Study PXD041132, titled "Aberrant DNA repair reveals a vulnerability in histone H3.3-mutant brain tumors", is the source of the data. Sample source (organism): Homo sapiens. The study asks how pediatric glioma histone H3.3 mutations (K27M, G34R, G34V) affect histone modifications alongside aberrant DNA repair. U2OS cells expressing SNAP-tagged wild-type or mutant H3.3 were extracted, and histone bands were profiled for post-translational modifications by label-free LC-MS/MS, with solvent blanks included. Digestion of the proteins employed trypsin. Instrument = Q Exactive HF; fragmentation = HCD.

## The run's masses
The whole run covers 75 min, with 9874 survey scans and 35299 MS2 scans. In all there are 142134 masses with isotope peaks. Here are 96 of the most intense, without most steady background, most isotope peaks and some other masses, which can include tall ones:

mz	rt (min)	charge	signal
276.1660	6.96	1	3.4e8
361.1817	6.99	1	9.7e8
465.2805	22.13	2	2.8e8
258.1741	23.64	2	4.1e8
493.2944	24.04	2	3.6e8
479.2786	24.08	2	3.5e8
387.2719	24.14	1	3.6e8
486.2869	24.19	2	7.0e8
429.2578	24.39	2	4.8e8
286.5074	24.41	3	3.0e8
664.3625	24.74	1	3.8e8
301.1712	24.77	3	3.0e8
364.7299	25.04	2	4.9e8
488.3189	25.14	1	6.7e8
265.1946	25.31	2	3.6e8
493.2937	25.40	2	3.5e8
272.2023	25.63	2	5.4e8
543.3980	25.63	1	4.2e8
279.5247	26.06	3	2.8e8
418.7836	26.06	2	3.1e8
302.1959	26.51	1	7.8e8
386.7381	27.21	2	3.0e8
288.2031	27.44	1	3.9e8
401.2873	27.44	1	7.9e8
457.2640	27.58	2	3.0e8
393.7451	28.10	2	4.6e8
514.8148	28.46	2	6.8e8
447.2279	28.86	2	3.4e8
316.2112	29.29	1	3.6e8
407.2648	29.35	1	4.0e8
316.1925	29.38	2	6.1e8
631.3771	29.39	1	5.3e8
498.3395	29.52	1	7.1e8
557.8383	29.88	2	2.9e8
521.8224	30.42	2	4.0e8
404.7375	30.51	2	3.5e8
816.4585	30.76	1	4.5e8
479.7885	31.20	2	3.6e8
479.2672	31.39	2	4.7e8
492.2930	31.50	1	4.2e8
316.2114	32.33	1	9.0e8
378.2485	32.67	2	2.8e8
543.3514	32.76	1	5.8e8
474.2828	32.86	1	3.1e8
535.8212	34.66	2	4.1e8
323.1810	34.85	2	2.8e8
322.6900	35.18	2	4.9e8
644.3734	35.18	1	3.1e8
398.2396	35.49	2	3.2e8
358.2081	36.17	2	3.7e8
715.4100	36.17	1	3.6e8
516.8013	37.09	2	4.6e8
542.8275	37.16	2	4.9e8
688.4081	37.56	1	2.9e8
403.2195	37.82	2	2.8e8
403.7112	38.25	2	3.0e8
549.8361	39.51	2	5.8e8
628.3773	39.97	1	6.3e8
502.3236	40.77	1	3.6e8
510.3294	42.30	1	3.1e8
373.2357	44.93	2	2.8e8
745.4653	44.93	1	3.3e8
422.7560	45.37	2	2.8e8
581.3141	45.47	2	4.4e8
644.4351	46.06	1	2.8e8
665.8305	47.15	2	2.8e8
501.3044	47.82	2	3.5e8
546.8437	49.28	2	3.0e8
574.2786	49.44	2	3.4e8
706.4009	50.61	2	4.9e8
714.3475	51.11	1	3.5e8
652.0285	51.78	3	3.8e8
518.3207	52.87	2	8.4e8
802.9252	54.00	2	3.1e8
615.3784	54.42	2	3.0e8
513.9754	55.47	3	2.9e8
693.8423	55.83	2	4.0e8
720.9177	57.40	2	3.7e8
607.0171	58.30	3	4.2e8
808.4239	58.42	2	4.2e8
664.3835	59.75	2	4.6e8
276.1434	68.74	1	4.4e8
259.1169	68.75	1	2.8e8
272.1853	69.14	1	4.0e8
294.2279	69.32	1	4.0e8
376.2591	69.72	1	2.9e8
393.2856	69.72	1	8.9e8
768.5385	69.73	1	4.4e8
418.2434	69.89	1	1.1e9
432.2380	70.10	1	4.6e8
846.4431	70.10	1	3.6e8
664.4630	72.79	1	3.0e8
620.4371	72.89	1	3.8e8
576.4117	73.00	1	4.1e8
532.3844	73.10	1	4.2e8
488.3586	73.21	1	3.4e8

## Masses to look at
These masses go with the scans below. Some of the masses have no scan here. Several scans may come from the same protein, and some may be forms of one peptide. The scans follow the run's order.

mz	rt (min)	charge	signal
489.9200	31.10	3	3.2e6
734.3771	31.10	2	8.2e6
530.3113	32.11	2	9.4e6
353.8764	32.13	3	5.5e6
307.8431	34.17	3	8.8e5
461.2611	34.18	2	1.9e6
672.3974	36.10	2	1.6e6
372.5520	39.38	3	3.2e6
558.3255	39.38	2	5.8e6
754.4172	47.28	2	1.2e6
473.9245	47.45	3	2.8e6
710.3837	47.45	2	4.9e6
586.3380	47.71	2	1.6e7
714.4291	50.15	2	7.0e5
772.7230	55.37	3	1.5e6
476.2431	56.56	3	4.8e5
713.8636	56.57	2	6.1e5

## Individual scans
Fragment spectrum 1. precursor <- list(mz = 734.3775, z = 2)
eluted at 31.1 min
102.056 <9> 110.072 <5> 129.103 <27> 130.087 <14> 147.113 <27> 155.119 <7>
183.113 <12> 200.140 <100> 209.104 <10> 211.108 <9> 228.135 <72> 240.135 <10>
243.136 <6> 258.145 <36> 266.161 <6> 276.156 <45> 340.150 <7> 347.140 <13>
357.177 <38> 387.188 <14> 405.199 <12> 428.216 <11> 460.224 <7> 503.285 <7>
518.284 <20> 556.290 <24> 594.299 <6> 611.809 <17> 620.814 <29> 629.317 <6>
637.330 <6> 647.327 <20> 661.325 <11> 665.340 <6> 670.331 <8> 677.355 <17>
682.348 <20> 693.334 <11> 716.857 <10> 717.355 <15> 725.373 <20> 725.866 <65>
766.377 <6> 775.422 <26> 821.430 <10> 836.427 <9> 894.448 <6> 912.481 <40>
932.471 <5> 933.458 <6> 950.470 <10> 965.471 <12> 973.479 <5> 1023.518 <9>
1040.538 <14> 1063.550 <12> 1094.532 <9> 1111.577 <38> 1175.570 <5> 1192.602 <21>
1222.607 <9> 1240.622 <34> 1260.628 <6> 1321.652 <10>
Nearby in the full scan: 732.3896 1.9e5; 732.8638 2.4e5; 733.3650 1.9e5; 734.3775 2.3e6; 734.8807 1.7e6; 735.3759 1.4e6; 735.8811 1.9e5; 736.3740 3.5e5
Leading candidate: NLEAQHKELEEK [99%]
Peak labels: 102.056 is imm(E), 110.072 is imm(H), 129.103 is y1-H2O, 130.087 is y1-NH3, 147.113 is y1, 200.140 is a2, 211.108 is b2-NH3, 228.135 is b2, 243.136 is internal LE, 258.145 is y2-H2O, 266.161 is internal HK, 276.156 is y2, 340.150 is b3-NH3, 357.177 is b3, 387.188 is y3-H2O, 405.199 is y3, 428.216 is b4, 518.284 is y4, 556.290 is y9²⁺, 611.809 is y10-H2O²⁺, 620.814 is y10²⁺, 629.317 is y5-H2O, 647.327 is y5, 661.325 is b11²⁺, 665.340 is a6, 677.355 is y11²⁺, 693.334 is b6, 725.373 is precursor-H2O²⁺, 725.866 is precursor-NH3²⁺, 775.422 is y6, 821.430 is b7, 912.481 is y7, 950.470 is b8, 1023.518 is y8-NH3, 1040.538 is y8, 1063.550 is b9, 1111.577 is y9, 1175.570 is b10-NH3, 1192.602 is b10, 1222.607 is y10-H2O, 1240.622 is y10, 1321.652 is b11

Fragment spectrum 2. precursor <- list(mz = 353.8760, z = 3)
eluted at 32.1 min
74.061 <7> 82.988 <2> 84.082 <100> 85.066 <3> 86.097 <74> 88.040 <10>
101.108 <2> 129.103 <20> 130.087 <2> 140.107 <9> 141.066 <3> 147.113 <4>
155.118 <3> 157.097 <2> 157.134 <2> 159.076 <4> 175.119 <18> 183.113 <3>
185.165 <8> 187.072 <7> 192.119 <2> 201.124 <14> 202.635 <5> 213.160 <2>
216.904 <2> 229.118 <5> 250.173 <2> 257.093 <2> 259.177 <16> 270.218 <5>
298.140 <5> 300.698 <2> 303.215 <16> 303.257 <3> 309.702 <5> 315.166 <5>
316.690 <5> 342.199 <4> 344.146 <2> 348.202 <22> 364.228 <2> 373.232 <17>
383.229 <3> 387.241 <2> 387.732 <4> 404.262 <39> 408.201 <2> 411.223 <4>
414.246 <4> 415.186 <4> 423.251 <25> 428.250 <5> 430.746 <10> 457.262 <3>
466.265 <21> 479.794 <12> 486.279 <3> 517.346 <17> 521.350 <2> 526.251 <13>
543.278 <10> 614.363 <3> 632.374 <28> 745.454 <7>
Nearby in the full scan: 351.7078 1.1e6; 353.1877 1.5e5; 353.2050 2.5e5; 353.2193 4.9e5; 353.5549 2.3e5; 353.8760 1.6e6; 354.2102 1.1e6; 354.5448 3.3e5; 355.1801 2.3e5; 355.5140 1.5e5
Leading candidate: KADIDLTKR [99%]
Peak labels: 74.061 is imm(T), 84.082 is imm(K-NH3), 86.097 is imm(L/I), 88.040 is imm(D), 101.108 is a1, 159.076 is internal AD-CO, 175.119 is y1, 183.113 is b2-NH3, 187.072 is internal AD, 201.124 is internal DI-CO, 202.635 is y3²⁺, 229.118 is internal DI, 250.173 is y4-H2O²⁺, 259.177 is y4²⁺, 298.140 is b3-NH3, 303.215 is y2, 315.166 is b3, 316.690 is y5²⁺, 344.146 is internal DID, 348.202 is precursor-NH3³⁺, 364.228 is y6-H2O²⁺, 373.232 is y6²⁺, 404.262 is y3, 411.223 is b4-NH3, 415.186 is internal ADID, 428.250 is b4, 430.746 is y7²⁺, 457.262 is y8-H2O²⁺, 466.265 is y8²⁺, 517.346 is y4, 526.251 is b5-NH3, 543.278 is b5, 614.363 is y5-H2O, 632.374 is y5, 745.454 is y6

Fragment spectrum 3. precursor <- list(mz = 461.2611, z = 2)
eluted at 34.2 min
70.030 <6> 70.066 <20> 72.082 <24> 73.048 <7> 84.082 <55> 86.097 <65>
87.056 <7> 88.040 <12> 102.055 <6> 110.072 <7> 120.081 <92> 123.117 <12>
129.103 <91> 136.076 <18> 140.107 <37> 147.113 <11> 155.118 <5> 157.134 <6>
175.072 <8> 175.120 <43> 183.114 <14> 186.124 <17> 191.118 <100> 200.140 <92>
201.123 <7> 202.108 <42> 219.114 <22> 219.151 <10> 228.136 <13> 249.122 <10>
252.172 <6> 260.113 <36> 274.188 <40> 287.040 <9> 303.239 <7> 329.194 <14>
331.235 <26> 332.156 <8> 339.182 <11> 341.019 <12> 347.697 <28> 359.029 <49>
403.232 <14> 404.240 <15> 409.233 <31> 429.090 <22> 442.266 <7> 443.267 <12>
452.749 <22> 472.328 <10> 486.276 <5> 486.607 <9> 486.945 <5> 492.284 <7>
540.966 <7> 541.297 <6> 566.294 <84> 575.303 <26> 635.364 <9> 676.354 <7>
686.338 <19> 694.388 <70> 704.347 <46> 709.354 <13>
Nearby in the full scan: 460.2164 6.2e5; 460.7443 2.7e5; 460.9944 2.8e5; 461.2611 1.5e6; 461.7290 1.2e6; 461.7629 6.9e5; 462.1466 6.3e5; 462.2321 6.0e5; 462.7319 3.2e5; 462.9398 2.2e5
Leading candidate: NLKYEVR [99%]
Peak labels: 72.082 is imm(V), 84.082 is imm(K-NH3), 86.097 is imm(L/I), 87.056 is a1, 102.055 is imm(E), 136.076 is imm(Y), 175.120 is y1, 200.140 is a2, 228.136 is b2, 274.188 is y2, 339.182 is y5-NH3²⁺, 347.697 is y5²⁺, 403.232 is y3, 404.240 is y6²⁺, 452.749 is precursor-NH3²⁺, 566.294 is y4, 694.388 is y5

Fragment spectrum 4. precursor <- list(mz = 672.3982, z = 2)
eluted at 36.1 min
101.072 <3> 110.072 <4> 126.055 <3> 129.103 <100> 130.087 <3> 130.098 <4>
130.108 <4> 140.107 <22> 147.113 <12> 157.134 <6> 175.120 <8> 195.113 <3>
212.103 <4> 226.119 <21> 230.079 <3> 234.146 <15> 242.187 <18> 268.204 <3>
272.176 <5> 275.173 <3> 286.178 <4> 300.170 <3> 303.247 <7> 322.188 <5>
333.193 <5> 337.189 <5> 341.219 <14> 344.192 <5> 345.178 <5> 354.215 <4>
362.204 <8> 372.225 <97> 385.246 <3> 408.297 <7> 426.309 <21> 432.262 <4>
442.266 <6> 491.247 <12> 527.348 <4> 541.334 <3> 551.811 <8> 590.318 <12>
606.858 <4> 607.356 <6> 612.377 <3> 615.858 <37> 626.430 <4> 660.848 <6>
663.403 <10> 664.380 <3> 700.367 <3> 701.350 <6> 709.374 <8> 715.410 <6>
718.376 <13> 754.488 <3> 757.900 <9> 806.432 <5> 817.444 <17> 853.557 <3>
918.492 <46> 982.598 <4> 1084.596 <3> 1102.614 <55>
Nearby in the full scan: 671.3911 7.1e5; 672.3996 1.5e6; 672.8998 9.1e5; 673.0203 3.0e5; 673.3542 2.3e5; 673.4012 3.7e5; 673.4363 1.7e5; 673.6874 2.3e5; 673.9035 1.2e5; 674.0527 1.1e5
Leading candidate: IKK(+56.03)TVQVEQSK [90%]
Peak labels: 101.072 is imm(Q), 129.103 is y1-H2O, 130.087 is y1-NH3, 130.108 is y1-H2O 13C, 147.113 is y1, 234.146 is y2, 242.187 is b2, 286.178 is internal K(+56.03)T, 344.192 is y3-H2O, 345.178 is y3-NH3, 362.204 is y3, 385.246 is internal K(+56.03)TV, 408.297 is b3-H2O, 426.309 is b3, 491.247 is y4, 551.811 is y9²⁺, 590.318 is y5, 606.858 is y10-H2O²⁺, 615.858 is y10²⁺, 626.430 is b5, 700.367 is y6-H2O, 701.350 is y6-NH3, 718.376 is y6, 754.488 is b6, 817.444 is y7, 853.557 is b7, 918.492 is y8, 982.598 is b8, 1084.596 is y9-H2O, 1102.614 is y9

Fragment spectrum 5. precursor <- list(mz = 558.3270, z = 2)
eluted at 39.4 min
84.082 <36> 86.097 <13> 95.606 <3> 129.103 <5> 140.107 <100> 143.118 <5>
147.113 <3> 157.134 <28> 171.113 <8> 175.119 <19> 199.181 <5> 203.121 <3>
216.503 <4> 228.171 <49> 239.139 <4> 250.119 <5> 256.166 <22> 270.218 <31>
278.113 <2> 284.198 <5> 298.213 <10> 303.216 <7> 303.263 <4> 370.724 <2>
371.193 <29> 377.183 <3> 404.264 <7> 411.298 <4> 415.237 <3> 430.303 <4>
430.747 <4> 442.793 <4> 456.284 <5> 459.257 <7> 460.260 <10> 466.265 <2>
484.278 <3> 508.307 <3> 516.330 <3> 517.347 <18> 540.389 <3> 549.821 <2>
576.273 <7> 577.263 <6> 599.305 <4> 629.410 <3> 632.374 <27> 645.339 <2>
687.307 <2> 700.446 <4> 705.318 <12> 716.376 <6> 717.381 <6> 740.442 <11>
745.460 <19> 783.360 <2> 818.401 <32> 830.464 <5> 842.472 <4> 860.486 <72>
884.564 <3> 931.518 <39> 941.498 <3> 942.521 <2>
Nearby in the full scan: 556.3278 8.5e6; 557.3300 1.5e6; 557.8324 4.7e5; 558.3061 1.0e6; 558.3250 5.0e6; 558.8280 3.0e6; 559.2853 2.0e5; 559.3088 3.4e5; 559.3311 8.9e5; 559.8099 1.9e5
Compared with scan 2, the neutral mass is about 56.03 Da heavier. Recurring here: that scan's y1, y2, y3, y4, y5, y6, y7²⁺ and y8²⁺. Shifted by that mass: that scan's b3 to 371.193, b4 to 484.278, b5 to 599.305.
Leading candidate: K(+56.03)ADIDLTKR [90%]
Peak labels: 84.082 is imm(K-NH3), 86.097 is imm(L/I), 157.134 is a1, 175.119 is y1, 228.171 is a2, 239.139 is b2-NH3, 256.166 is b2, 303.216 is y2, 371.193 is b3, 404.264 is y3, 430.747 is y7²⁺, 456.284 is a4, 466.265 is y8²⁺, 484.278 is b4, 517.347 is y4, 599.305 is b5, 632.374 is y5, 745.460 is y6, 842.472 is y7-H2O, 860.486 is y7, 931.518 is y8

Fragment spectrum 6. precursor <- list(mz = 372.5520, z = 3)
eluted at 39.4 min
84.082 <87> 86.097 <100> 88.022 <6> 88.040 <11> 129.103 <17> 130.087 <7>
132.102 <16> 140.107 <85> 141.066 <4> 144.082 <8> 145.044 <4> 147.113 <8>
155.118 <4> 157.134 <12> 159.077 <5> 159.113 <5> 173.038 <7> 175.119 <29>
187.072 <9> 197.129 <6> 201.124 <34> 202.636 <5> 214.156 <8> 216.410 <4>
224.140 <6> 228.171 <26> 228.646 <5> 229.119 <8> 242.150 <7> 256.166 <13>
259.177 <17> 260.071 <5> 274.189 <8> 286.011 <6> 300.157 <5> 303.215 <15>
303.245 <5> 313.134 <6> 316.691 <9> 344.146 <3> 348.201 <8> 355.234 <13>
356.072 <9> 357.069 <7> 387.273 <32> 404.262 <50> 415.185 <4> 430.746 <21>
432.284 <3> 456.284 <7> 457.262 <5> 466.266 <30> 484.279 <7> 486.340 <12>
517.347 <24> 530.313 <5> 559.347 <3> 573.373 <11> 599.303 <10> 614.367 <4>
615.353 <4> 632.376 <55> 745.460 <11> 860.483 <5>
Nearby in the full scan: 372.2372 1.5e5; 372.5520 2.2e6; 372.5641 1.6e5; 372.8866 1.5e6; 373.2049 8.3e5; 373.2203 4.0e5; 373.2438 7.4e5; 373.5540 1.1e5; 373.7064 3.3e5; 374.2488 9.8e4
Same neutral mass as scan 5, at another charge and at about the same time. Shared peaks include that scan's y2, y3, y4, y5, y6, y7, y7²⁺ and y8²⁺.
Leading candidate: K(+56.03)ADIDLTKR [90%]
Peak labels: 84.082 is imm(K-NH3), 86.097 is imm(L/I), 88.040 is imm(D), 157.134 is a1, 159.077 is internal AD-CO, 175.119 is y1, 187.072 is internal AD, 201.124 is internal DI-CO, 202.636 is y3²⁺, 228.171 is a2, 229.119 is internal DI, 256.166 is b2, 259.177 is y4²⁺, 300.157 is b5²⁺, 303.215 is y2, 316.691 is y5²⁺, 344.146 is internal DID, 404.262 is y3, 415.185 is internal ADID, 430.746 is y7²⁺, 456.284 is a4, 457.262 is y8-H2O²⁺, 466.266 is y8²⁺, 484.279 is b4, 517.347 is y4, 599.303 is b5, 614.367 is y5-H2O, 615.353 is y5-NH3, 632.376 is y5, 745.460 is y6, 860.483 is y7

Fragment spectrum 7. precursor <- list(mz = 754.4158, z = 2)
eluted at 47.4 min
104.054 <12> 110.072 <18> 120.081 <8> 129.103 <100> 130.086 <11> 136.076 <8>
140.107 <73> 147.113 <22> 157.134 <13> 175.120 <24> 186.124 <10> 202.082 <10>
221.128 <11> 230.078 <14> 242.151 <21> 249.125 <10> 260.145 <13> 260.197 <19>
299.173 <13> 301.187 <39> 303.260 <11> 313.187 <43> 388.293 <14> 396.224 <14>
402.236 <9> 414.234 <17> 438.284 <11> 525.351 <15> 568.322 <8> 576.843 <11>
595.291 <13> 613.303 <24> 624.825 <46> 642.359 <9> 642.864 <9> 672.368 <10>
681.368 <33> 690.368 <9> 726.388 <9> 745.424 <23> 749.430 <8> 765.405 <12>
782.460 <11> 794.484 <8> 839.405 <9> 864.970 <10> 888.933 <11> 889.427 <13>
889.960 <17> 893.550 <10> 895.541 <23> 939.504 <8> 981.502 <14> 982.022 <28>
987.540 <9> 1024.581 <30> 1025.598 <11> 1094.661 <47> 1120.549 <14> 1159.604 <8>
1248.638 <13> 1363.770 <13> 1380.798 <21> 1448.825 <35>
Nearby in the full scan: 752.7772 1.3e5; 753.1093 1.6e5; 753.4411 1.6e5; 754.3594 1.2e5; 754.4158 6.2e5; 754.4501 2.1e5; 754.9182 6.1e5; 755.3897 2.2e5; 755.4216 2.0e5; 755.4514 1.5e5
Leading candidate: (-17.03)-QIMKEIQEHKIK [99%]
Peak labels: 104.054 is imm(M), 110.072 is imm(H), 129.103 is y1-H2O, 130.086 is y1-NH3, 147.113 is y1, 260.197 is y2, 388.293 is y3, 525.351 is y4, 576.843 is y9²⁺, 595.291 is b5-H2O, 613.303 is b5, 624.825 is b10²⁺, 642.359 is y10²⁺, 642.864 is y10²⁺ 13C, 672.368 is b11-H2O²⁺, 681.368 is b11²⁺, 726.388 is b6, 782.460 is y6, 895.541 is y7, 1024.581 is y8, 1120.549 is b9, 1248.638 is b10

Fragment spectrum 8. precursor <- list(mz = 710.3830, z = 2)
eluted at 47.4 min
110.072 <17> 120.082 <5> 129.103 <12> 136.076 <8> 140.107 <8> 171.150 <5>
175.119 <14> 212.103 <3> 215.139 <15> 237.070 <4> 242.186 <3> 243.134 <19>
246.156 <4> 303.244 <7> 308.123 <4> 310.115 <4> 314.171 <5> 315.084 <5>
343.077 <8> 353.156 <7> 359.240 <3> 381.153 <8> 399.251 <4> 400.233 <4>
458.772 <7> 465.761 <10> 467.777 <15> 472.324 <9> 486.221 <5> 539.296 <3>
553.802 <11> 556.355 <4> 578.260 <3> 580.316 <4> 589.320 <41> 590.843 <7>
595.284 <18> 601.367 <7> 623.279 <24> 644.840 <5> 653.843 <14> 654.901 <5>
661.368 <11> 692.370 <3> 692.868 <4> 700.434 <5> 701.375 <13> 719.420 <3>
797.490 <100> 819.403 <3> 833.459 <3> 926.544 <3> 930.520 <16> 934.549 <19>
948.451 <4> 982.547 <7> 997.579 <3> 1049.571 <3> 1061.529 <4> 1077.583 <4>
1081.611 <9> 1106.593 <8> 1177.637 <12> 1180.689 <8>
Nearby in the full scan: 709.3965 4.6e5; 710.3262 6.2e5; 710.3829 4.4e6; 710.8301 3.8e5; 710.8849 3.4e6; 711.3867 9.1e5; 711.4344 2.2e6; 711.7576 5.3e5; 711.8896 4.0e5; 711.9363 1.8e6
Leading candidate: LEAGDHPVELLAR [99%]
Peak labels: 110.072 is imm(H), 175.119 is y1, 215.139 is a2, 243.134 is b2, 246.156 is y2, 310.115 is internal GDH, 314.171 is b3, 359.240 is y3, 381.153 is internal AGDH, 399.251 is y7²⁺, 458.772 is y8-H2O²⁺, 467.777 is y8²⁺, 472.324 is y4, 486.221 is b5, 553.802 is y10²⁺, 580.316 is y11-H2O²⁺, 589.320 is y11²⁺, 595.284 is a6, 601.367 is y5, 623.279 is b6, 644.840 is y12-H2O²⁺, 653.843 is y12²⁺, 700.434 is y6, 701.375 is precursor-H2O²⁺, 797.490 is y7, 819.403 is b8, 934.549 is y8, 948.451 is b9, 1049.571 is y9, 1061.529 is b10, 1106.593 is y10, 1177.637 is y11

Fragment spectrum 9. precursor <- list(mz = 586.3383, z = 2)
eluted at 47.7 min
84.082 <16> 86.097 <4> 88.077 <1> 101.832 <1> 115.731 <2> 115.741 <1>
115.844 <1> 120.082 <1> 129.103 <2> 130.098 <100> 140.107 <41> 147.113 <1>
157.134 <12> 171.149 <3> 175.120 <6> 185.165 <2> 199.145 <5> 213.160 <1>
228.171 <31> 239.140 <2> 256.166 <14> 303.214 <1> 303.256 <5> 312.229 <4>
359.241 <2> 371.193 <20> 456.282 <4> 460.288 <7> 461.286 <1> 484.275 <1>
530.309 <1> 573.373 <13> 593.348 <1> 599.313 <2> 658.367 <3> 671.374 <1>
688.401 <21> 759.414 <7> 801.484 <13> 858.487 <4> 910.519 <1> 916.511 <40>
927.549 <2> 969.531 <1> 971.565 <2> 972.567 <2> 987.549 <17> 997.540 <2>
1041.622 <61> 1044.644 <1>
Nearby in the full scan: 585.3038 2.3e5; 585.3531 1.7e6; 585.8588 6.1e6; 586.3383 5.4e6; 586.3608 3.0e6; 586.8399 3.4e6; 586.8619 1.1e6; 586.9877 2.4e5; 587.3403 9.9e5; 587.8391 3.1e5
Compared with scan 5, this peptide measures about 56.02 Da heavier. The peaks in common include scan 5's b2, b3, b4 and y1. Shifted by that mass: that scan's y2 to 359.241, y3 to 460.288, y4 to 573.373, y5 to 688.401, y6 to 801.484.
Leading candidate: K(+56.03)ADIDLTK(+56.03)R [85%]; else something unlisted [15%]
Peak labels: 86.097 is imm(L/I), 157.134 is a1, 175.120 is y1, 228.171 is a2, 239.140 is b2-NH3, 256.166 is b2, 359.241 is y2, 371.193 is b3, 456.282 is a4, 460.288 is y3, 484.275 is b4, 573.373 is y4, 671.374 is y5-NH3, 688.401 is y5, 801.484 is y6, 916.511 is y7, 969.531 is y8-H2O, 987.549 is y8

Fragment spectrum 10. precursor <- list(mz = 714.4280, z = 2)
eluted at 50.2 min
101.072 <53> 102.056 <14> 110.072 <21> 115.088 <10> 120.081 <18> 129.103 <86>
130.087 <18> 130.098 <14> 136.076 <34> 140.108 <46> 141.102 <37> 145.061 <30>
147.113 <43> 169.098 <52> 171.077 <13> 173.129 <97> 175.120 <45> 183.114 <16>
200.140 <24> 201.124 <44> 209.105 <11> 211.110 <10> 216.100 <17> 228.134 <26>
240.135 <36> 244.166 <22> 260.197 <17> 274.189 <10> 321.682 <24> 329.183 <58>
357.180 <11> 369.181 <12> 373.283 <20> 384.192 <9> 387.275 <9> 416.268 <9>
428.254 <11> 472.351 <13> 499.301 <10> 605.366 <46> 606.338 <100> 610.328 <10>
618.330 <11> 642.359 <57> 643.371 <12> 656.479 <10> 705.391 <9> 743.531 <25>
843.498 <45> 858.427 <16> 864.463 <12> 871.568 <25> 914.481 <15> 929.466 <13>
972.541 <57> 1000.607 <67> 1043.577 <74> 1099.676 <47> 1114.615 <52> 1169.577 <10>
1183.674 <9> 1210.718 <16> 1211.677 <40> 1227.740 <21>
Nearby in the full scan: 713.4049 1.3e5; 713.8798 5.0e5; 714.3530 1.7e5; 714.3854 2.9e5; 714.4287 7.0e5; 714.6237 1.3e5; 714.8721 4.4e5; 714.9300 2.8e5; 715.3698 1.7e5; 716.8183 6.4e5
Leading candidate: TVQVEQSK(+56.03)VLIK [90%]
Peak labels: 101.072 is imm(Q), 102.056 is imm(E), 129.103 is y1-H2O, 130.087 is y1-NH3, 147.113 is y1, 173.129 is a2, 183.114 is b2-H2O, 201.124 is b2, 260.197 is y2, 329.183 is b3, 357.180 is internal QVE, 373.283 is y3, 428.254 is b4, 472.351 is y4, 605.366 is y10-H2O²⁺, 656.479 is y5, 871.568 is y7, 1000.607 is y8, 1099.676 is y9, 1210.718 is y10-NH3, 1227.740 is y10

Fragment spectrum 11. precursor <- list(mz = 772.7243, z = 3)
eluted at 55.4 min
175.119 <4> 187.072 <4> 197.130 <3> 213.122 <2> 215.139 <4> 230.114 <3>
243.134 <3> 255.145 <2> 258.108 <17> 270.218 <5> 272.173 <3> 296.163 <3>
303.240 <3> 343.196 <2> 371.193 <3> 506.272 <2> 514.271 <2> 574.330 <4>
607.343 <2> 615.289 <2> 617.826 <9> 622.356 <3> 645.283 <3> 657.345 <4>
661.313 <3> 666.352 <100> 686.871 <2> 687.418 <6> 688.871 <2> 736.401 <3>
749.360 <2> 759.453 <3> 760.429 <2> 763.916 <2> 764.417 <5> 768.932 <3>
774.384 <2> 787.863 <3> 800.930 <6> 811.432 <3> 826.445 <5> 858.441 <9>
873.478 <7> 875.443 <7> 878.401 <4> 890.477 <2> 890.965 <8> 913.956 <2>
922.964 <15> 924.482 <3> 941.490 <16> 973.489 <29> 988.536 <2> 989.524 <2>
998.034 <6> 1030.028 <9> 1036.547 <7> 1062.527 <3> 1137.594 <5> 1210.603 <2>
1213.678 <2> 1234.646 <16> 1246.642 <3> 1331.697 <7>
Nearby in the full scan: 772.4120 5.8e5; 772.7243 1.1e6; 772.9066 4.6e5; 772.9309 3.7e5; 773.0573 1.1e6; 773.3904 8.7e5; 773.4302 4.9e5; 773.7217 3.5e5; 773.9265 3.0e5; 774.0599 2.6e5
Leading candidate: AGELTEDEVERVITIM(+15.99)QNPR [99%]
Peak labels: 175.119 is y1, 230.114 is a3, 255.145 is y2-NH3, 258.108 is b3, 272.173 is y2, 343.196 is a4, 371.193 is b4, 514.271 is y4, 615.289 is b11²⁺, 622.356 is y10²⁺, 661.313 is y5, 686.871 is y11²⁺, 736.401 is y12²⁺, 768.932 is y13-CH4SO²⁺, 774.384 is y6, 800.930 is y13²⁺, 826.445 is y14-CH4SO²⁺, 858.441 is y14²⁺, 875.443 is y7, 890.965 is y15-CH4SO²⁺, 913.956 is y15-H2O²⁺, 922.964 is y15²⁺, 941.490 is y16-CH4SO²⁺, 973.489 is y16²⁺, 988.536 is y8, 998.034 is y17-CH4SO²⁺, 1030.028 is y17²⁺, 1062.527 is b19-H2O²⁺

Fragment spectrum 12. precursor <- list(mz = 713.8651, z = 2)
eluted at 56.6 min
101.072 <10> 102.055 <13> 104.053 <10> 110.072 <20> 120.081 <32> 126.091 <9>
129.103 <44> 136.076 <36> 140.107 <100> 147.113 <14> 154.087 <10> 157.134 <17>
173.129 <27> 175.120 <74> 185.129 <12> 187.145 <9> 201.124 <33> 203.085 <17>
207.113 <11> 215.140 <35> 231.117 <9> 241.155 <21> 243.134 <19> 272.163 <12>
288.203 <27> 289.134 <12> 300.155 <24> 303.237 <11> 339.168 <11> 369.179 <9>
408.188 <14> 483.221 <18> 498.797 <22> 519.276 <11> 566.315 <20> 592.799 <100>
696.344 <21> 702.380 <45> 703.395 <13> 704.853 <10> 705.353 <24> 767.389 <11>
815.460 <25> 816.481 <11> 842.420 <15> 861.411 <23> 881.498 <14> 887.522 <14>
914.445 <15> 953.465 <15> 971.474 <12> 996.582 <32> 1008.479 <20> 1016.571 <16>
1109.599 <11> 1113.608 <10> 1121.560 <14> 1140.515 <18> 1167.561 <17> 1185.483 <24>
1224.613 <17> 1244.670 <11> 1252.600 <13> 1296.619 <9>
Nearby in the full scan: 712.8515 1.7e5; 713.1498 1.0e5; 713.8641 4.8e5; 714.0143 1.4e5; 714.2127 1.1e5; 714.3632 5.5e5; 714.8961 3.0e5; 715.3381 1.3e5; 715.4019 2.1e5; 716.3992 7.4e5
Leading candidate: LEGREFEFLMR [90%]
Peak labels: 102.055 is imm(E), 104.053 is imm(M), 120.081 is imm(F), 175.120 is y1, 215.140 is a2, 243.134 is b2, 272.163 is a3, 289.134 is y2-NH3, 300.155 is b3, 566.315 is y4, 592.799 is y9²⁺, 704.853 is precursor-H2O²⁺, 705.353 is precursor-NH3²⁺, 842.420 is y6, 861.411 is b7, 953.465 is y7-H2O, 971.474 is y7, 1008.479 is b8, 1121.560 is b9, 1167.561 is y9-NH3, 1224.613 is a10, 1252.600 is b10, 1296.619 is y10-NH3

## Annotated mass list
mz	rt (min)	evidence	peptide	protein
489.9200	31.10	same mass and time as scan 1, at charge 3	NLEAQHKELEEK	SEPTIN7
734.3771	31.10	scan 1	NLEAQHKELEEK	SEPTIN7
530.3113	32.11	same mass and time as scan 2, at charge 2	KADIDLTKR	RPS18
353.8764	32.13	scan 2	KADIDLTKR	RPS18
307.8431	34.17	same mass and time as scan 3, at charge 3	NLKYEVR	CASP3
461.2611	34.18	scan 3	NLKYEVR	CASP3
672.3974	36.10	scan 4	IKK(+56.03)TVQVEQSK	SEPTIN7
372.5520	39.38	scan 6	K(+56.03)ADIDLTKR	RPS18
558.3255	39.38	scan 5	K(+56.03)ADIDLTKR	RPS18
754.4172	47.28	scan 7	(-17.03)-QIMKEIQEHKIK	SEPTIN7
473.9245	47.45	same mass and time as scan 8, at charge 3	LEAGDHPVELLAR	SPARC
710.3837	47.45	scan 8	LEAGDHPVELLAR	SPARC
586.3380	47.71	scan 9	K(+56.03)ADIDLTK(+56.03)R	RPS18
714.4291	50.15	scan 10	TVQVEQSK(+56.03)VLIK	SEPTIN7
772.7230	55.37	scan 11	AGELTEDEVERVITIM(+15.99)QNPR	RPS18
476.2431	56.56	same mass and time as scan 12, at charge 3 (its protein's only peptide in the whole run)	LEGREFEFLMR	FOXK1 (rests on one peptide)
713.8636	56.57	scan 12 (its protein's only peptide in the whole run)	LEGREFEFLMR	FOXK1 (rests on one peptide)

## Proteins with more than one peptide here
- Scans 1, 4, 7 and 10: 4 peptides of Septin-7 (SEPTIN7, Q16181). These scans cover residues 87-101, 210-221 and 389-400 of its 437 residues.
- Scans 2, 5, 6, 9 and 11: 2 peptides of Small ribosomal subunit protein uS13 (RPS18, P62269). These scans cover residues 47-75 of its 152 residues.